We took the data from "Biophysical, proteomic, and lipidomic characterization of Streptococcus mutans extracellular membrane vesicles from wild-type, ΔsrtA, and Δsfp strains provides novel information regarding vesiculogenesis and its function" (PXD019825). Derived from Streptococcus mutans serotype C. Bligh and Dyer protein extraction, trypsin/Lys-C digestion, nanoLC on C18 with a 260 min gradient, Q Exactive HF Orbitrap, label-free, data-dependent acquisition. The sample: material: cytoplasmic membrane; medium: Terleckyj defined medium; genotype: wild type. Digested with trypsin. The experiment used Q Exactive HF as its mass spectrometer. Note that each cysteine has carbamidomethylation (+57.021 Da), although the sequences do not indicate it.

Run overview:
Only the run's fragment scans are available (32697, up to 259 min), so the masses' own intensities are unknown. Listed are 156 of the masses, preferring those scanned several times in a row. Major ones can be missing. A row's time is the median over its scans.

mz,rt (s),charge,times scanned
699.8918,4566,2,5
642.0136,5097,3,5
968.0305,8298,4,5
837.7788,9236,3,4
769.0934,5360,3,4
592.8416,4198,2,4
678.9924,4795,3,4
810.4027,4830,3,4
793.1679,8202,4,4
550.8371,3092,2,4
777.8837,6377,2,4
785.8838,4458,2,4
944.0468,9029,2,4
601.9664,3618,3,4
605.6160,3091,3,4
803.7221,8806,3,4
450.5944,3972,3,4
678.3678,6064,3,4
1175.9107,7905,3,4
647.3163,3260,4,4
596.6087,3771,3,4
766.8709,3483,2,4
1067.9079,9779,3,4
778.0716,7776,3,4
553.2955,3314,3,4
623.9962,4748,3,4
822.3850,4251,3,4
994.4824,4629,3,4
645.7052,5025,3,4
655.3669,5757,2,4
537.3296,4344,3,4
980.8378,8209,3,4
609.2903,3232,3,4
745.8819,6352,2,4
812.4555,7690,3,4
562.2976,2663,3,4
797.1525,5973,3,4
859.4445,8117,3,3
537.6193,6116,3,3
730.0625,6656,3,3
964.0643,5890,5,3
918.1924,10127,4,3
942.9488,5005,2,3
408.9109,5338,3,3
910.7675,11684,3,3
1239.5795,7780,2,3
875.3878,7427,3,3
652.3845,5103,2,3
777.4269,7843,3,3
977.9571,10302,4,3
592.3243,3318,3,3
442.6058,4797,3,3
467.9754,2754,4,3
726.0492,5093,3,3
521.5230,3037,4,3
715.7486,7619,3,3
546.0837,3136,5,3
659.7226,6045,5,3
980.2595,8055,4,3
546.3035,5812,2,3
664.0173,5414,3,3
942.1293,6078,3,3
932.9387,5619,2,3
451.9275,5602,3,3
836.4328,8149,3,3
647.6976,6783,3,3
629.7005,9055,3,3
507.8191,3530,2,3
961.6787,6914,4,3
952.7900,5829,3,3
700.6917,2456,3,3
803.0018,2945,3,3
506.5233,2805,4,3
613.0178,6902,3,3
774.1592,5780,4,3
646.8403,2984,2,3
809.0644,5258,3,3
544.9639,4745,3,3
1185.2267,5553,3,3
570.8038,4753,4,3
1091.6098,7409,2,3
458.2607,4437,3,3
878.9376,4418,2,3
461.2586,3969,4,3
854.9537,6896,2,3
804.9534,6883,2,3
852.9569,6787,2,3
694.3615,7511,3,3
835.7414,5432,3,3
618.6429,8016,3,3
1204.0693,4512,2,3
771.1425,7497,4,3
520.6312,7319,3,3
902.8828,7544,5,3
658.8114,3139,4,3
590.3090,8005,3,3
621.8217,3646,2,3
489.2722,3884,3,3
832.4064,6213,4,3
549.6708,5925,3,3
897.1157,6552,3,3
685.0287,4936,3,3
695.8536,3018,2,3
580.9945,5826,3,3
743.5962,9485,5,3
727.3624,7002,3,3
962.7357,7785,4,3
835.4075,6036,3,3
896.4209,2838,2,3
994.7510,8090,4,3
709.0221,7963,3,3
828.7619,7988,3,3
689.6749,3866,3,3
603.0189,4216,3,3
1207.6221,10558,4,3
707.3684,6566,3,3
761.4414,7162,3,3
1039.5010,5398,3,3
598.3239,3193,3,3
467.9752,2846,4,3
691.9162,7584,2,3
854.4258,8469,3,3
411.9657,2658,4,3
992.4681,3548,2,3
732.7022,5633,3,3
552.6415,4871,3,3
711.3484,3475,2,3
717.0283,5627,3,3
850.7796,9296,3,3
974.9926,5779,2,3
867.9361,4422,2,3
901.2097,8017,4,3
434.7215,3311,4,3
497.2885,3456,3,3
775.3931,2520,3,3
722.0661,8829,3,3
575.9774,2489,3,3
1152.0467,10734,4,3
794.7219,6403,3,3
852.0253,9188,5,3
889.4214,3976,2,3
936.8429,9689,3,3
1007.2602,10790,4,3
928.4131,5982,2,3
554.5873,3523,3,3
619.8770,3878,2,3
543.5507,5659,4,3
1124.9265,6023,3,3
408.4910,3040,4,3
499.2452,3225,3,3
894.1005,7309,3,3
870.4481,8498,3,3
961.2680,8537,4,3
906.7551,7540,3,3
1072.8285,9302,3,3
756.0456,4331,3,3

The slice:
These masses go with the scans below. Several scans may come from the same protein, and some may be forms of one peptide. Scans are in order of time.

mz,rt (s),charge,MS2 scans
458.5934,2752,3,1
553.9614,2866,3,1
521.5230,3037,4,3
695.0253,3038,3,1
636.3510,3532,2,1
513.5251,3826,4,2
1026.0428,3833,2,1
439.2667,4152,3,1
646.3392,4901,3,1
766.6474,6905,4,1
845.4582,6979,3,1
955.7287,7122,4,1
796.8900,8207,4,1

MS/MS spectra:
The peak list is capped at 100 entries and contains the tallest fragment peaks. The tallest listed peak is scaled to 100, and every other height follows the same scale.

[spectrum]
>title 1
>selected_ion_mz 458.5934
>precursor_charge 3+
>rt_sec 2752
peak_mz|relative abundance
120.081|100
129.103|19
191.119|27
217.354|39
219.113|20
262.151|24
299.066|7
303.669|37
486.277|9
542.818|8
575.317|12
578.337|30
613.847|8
Sequence: FAALVVVGDRNGR
Reliability: high, 90%
Other possibilities: none
From: Small ribosomal subunit protein uS5 (rpsE, P59125)
Ion assignments: Imm-F = 120.081; a2 = 191.119; b2 = 219.113; a3 = 262.151; y9^2 = 486.277; y10^2 = 542.818; y11^2 = 578.337; y12^2 = 613.847

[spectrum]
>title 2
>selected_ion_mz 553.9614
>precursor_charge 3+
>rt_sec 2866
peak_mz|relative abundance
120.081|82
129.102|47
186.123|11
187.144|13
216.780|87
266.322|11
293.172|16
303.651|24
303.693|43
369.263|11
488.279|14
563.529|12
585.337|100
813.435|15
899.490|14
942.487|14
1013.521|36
Sequence: VGFGTGKAQ[Deamidated]EVPEAIR
Reliability: low, 60%
Other possibilities: none
From: Small ribosomal subunit protein uS5 (rpsE, P59125), if the peptide is right
Ion assignments: Imm-F = 120.081; a2 = 129.102; int. GK = 186.123; y5^2 = 293.172; y4 = 488.279; y5 = 585.337; y7 = 813.435; y8 = 942.487; y9 = 1013.521

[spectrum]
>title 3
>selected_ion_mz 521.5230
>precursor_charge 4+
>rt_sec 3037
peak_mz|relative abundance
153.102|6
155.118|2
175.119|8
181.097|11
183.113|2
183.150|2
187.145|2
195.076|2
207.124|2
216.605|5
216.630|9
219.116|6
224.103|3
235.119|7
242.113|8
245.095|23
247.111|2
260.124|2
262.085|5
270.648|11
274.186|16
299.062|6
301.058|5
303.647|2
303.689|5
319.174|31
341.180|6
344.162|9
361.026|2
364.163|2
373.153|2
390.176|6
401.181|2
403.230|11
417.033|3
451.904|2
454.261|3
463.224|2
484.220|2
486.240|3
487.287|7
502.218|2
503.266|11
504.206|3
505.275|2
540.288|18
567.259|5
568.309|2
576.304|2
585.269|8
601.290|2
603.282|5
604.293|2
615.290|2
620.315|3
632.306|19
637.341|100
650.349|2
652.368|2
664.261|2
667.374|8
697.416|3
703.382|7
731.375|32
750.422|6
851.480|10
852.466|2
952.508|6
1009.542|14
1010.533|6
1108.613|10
Sequence: KNM[Oxidation]IEVPM[Oxidation]VGTTIPHEVR
Reliability: very high, 99%
Other possibilities: none
From: Small ribosomal subunit protein uS5 (rpsE, P59125)
Ion assignments: y1 = 175.119; int. PH-28 = 207.124; int. M[Oxidation]V-28 = 219.116; int. PH = 235.119; int. GTT-18 = 242.113; int. PM[Oxidation] = 245.095; int. M[Oxidation]V = 247.111; int. GTT = 260.124; int. NM[Oxidation] = 262.085; y4^2 = 270.648; y2 = 274.186; y5^2 = 319.174; int. VPM[Oxidation] = 344.162; int. PHE = 364.163; b3-17 = 373.153; b3 = 390.176; y3 = 403.230; b4-17 = 486.240; b4 = 503.266; y9^2 = 505.275; y4 = 540.288; b5-64 = 568.309; int. PM[Oxidation]VGTT = 603.282; y5-17 = 620.315; b5 = 632.306; y5 = 637.341; b6-64 = 667.374; a6 = 703.382; b6 = 731.375; y6 = 750.422; y7 = 851.480; y9 = 1009.542; b9-64 = 1010.533; y10 = 1108.613

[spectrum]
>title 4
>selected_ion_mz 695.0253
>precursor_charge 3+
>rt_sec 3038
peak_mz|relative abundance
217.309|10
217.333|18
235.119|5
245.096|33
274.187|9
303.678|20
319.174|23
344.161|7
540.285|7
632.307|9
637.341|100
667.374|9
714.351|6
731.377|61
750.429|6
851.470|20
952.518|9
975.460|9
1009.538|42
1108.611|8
The same neutral mass as scan 3, at another charge and at about the same time. Shared peaks include that scan's y2, y4, y5, y5^2, y6, y7, y9 and y10.
Sequence: KNM[Oxidation]IEVPM[Oxidation]VGTTIPHEVR
Reliability: very high, 99%
Other possibilities: none
From: Small ribosomal subunit protein uS5 (rpsE, P59125)
Ion assignments: int. PH = 235.119; int. PM[Oxidation] = 245.096; y2 = 274.187; y5^2 = 319.174; int. VPM[Oxidation] = 344.161; y4 = 540.285; b5 = 632.307; y5 = 637.341; b6-64 = 667.374; b6-17 = 714.351; b6 = 731.377; y6 = 750.429; y7 = 851.470; y8 = 952.518; b8 = 975.460; y9 = 1009.538; y10 = 1108.611

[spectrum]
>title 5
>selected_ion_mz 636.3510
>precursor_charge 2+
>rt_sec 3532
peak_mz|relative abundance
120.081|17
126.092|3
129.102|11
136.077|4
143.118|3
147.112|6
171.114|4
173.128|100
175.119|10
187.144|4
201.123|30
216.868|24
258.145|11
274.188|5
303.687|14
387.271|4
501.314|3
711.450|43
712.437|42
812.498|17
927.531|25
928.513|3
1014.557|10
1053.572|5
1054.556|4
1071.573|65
Sequence: SLGSN[Deamidated]TPINIVR
Reliability: very high, 99%
Other possibilities: none
From: Small ribosomal subunit protein uS5 (rpsE, P59125)
Ion assignments: int. LG-28 = 143.118; int. LG = 171.114; a2 = 173.128; y1 = 175.119; b2 = 201.123; b3 = 258.145; y2 = 274.188; y3 = 387.271; y4 = 501.314; y6 = 711.450; y7 = 812.498; y8 = 927.531; y9 = 1014.557; y10-18 = 1053.572; y10-17 = 1054.556; y10 = 1071.573

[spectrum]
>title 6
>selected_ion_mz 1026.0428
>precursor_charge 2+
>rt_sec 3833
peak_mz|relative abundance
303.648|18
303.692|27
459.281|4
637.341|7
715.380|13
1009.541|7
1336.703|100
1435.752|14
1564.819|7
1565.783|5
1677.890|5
Sequence: KNMIEVPMVGTTIPHEVR
Reliability: high, 90%
Other possibilities: none
From: Small ribosomal subunit protein uS5 (rpsE, P59125)
Ion assignments: y5 = 637.341; b6 = 715.380; y9 = 1009.541; y12 = 1336.703; y14 = 1564.819; y15 = 1677.890

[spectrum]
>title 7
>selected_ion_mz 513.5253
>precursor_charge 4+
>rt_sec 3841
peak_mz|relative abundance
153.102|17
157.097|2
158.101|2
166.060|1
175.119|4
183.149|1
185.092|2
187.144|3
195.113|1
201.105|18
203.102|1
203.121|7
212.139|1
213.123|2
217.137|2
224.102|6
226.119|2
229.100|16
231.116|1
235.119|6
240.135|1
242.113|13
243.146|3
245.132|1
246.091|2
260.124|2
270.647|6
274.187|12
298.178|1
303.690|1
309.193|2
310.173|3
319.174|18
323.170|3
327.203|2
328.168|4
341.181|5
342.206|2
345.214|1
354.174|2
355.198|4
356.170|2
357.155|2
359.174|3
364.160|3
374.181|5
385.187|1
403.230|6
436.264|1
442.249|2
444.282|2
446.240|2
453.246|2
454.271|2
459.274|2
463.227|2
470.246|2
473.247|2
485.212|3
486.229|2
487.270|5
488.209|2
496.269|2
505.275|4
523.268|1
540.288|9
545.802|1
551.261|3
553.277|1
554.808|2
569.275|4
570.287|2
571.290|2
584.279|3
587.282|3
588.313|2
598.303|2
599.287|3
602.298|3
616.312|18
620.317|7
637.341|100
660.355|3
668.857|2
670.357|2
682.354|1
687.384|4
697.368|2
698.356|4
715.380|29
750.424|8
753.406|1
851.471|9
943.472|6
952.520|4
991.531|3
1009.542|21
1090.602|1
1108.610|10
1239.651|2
The same neutral mass as scan 6, in a different charge state and at about the same time. The peaks in common include that scan's b6, y5 and y9.
Sequence: KNMIEVPMVGTTIPHEVR
Reliability: very high, 99%
Other possibilities: none
From: Small ribosomal subunit protein uS5 (rpsE, P59125)
Ion assignments: int. VG = 157.097; y1 = 175.119; int. TT-18 = 185.092; int. PM-28 = 201.105; int. TT = 203.102; int. MV-28 = 203.121; int. MI-28 = 217.137; b2-17 = 226.119; int. PM = 229.100; int. MV = 231.116; int. PH = 235.119; int. GTT-18 = 242.113; b2 = 243.146; int. MI = 245.132; int. NM = 246.091; int. GTT = 260.124; y4^2 = 270.647; y2 = 274.187; y5^2 = 319.174; int. VPM = 328.168; b3-17 = 357.155; int. NMI = 359.174; int. PHE = 364.160; int. PMVG = 385.187; y3 = 403.230; y12^3 = 446.240; a4 = 459.274; int. PHEV = 463.227; b4-17 = 470.246; b4 = 487.270; y9-18^2 = 496.269; y9^2 = 505.275; y4 = 540.288; y10-18^2 = 545.802; y10^2 = 554.808; int. PMVGTT = 587.282; a5 = 588.313; b5-18 = 598.303; b5-17 = 599.287; b5 = 616.312; y5-17 = 620.317; y5 = 637.341; y12^2 = 668.857; a6 = 687.384; b6-18 = 697.368; b6-17 = 698.356; b6 = 715.380; y6 = 750.424; y7 = 851.471; b8 = 943.472; y8 = 952.520; y9-18 = 991.531; y9 = 1009.542; y10-18 = 1090.602; y10 = 1108.610; y11 = 1239.651

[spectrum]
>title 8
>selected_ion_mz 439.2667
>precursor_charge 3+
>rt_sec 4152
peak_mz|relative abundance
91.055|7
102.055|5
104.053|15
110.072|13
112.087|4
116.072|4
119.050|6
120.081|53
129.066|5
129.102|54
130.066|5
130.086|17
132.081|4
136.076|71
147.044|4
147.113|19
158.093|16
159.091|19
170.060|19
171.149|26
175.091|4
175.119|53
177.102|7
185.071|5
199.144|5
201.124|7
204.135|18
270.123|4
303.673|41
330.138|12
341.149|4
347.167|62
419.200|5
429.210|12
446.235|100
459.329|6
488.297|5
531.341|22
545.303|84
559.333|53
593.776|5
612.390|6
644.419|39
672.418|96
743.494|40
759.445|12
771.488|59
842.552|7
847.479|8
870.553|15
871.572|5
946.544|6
Sequence: LRFAALVVVGDR
Reliability: very high, 99%
Other possibilities: none
From: Small ribosomal subunit protein uS5 (rpsE, P59125)
Ion assignments: Imm-R-17 = 112.087; Imm-F = 120.081; y1-17 = 158.093; int. VV-28 = 171.149; y1 = 175.119; int. VV = 199.144; y3-17 = 330.138; y3 = 347.167; y4-17 = 429.210; y4 = 446.235; b4 = 488.297; a5 = 531.341; y5 = 545.303; b5 = 559.333; a6 = 644.419; b6 = 672.418; a7 = 743.494; b7 = 771.488; b8 = 870.553

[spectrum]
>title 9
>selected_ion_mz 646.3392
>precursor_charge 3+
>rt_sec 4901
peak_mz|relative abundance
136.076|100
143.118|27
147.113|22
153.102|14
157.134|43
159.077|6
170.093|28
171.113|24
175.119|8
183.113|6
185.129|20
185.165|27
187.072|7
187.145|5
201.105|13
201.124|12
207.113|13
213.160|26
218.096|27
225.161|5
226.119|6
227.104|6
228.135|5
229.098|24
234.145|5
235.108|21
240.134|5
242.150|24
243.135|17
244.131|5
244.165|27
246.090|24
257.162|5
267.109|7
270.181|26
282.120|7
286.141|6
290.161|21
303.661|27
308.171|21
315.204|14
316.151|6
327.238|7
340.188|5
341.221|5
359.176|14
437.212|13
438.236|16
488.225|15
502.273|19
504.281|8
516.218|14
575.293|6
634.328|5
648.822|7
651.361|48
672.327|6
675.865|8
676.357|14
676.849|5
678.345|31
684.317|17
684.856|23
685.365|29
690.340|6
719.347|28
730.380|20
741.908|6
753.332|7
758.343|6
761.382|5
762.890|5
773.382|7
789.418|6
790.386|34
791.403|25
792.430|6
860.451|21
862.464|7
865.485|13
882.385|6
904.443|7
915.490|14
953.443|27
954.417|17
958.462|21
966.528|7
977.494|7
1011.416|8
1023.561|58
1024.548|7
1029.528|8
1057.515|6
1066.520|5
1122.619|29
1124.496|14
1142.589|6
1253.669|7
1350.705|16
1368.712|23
Sequence: NMIEVPMVGTTIPHE[Methyl]VR
Reliability: high, 85%
Other possibilities: none
From: Small ribosomal subunit protein uS5 (rpsE, P59125)
Ion assignments: y1 = 175.119; a2 = 218.096; b2 = 246.090; y2-17 = 257.162; b3 = 359.176; b4 = 488.225; y5-17 = 634.328; y5 = 651.361; y12^2 = 675.865; y7 = 865.485; b9-18 = 953.443; y8 = 966.528; y9 = 1023.561; y10 = 1122.619; y11 = 1253.669; y12 = 1350.705

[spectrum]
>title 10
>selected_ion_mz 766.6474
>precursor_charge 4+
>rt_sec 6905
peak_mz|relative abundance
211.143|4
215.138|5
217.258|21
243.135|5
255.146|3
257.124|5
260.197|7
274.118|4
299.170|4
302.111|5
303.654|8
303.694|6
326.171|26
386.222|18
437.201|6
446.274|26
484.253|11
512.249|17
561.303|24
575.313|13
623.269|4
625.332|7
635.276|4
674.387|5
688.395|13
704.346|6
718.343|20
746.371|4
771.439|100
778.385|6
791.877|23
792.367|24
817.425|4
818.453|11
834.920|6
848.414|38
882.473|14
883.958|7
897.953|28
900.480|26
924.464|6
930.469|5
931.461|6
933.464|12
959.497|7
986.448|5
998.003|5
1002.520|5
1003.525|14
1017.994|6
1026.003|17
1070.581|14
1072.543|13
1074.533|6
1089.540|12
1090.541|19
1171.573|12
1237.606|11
Sequence: GFFGSKPFSQTNHFLVAQGLEPIDWLK
Reliability: very high, 99%
Other possibilities: none
From: Uracil-DNA glycosylase (ung, Q8DTV8)
Ion assignments: int. PI = 211.143; int. LE-28 = 215.138; int. LE = 243.135; int. AQG = 257.124; y2 = 260.197; int. DW-28 = 274.118; int. VAQ = 299.170; int. DW = 302.111; b6-18^2 = 303.654; int. PID = 326.171; y6^2 = 386.222; y3 = 446.274; int. PIDW = 512.249; y4 = 561.303; int. PIDWL = 625.332; y5 = 674.387; b7-17 = 704.346; b13^2 = 718.343; y6 = 771.439; b14^2 = 791.877; b15^2 = 848.414; y7-18 = 882.473; b16^2 = 897.953; y7 = 900.480; b17-18^2 = 924.464; b17^2 = 933.464; b19^2 = 1026.003; y9 = 1070.581

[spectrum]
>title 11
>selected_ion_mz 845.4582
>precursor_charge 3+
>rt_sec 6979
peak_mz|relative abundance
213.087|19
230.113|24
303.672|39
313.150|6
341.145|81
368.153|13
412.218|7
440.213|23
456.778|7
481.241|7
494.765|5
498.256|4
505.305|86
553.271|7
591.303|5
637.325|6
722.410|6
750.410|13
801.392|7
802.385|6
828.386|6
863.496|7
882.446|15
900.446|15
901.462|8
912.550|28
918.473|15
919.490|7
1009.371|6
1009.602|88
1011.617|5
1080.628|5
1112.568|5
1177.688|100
Sequence: QAQGLSFSVPDQVPAPPSLQNILK
Reliability: low, 60%
Other possibilities: none
From: Uracil-DNA glycosylase (ung, Q8DTV8), if the peptide is right
Ion assignments: int. PD = 213.087; int. PDQ = 341.145; b4-17 = 368.153; int. VPDQ = 440.213; y8^2 = 456.778; b5-17 = 481.241; y9^2 = 505.305; b8-18 = 801.392; b9-18 = 900.446; y8 = 912.550; b9 = 918.473; y9 = 1009.602; y10 = 1080.628; y11 = 1177.688

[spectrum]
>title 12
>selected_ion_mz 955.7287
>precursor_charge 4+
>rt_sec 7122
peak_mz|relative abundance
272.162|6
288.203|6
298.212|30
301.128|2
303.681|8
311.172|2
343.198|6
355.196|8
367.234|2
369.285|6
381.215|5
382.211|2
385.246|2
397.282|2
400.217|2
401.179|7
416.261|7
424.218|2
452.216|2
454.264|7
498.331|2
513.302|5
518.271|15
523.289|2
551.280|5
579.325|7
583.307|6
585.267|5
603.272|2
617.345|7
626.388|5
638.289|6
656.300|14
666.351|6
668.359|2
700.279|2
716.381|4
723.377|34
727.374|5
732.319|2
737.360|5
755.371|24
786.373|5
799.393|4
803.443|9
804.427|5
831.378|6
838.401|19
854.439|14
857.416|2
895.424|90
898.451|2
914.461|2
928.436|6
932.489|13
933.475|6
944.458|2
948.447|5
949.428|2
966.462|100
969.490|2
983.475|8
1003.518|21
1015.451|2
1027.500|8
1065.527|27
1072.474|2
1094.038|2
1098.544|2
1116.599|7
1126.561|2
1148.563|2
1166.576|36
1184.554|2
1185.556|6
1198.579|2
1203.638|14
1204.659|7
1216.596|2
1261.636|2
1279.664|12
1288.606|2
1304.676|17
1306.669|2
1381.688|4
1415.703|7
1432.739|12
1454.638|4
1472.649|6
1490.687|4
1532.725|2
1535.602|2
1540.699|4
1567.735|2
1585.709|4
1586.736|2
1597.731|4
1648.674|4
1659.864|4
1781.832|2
Sequence: none found

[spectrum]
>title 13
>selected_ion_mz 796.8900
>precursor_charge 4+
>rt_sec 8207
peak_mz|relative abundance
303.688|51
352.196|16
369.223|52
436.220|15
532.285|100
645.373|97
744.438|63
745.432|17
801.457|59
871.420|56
Sequence: ELPEGYFAQINHFMNEVYAQGVIYPPR via the M+2 peak
Reliability: low, 40%
Other possibilities: ELPEGYFAQINHFMN[Deamidated]EVYAQGVIYPPR via the M+1 peak (very low, 10%); ELPEGYFAQIN[Deamidated]HFMNEVYAQGVIYPPR via the M+1 peak (very low, 5%)
From: Uracil-DNA glycosylase (ung, Q8DTV8), if the peptide is right
Ion assignments (top candidate): y3-17 = 352.196; y3 = 369.223; y4 = 532.285; y5 = 645.373; y6 = 744.438; y7 = 801.457

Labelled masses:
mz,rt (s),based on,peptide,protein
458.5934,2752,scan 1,FAALVVVGDRNGR,rpsE
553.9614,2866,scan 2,VGFGTGKAQ[Deamidated]EVPEAIR (uncertain),"rpsE, if the peptide is right"
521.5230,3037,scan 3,KNM[Oxidation]IEVPM[Oxidation]VGTTIPHEVR,rpsE
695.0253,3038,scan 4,KNM[Oxidation]IEVPM[Oxidation]VGTTIPHEVR,rpsE
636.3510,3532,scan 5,SLGSN[Deamidated]TPINIVR,rpsE
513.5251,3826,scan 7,KNMIEVPMVGTTIPHEVR,rpsE
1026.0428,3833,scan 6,KNMIEVPMVGTTIPHEVR,rpsE
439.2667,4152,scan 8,LRFAALVVVGDR,rpsE
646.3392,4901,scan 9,NMIEVPMVGTTIPHE[Methyl]VR,rpsE
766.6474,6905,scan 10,GFFGSKPFSQTNHFLVAQGLEPIDWLK,ung
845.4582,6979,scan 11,QAQGLSFSVPDQVPAPPSLQNILK (uncertain),"ung, if the peptide is right"
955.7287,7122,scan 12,no label,-
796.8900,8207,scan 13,ELPEGYFAQINHFMNEVYAQGVIYPPR via the M+2 peak (only a guess),"ung, if the peptide is right"

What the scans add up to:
- Scans 1, 3, 4, 5, 6, 7, 8 and 9: 5 peptides of Small ribosomal subunit protein uS5 (rpsE, P59125). These scans cover residues 30-44, 68-85 and 126-137 of its 164 residues. Scan 2 may belong here too.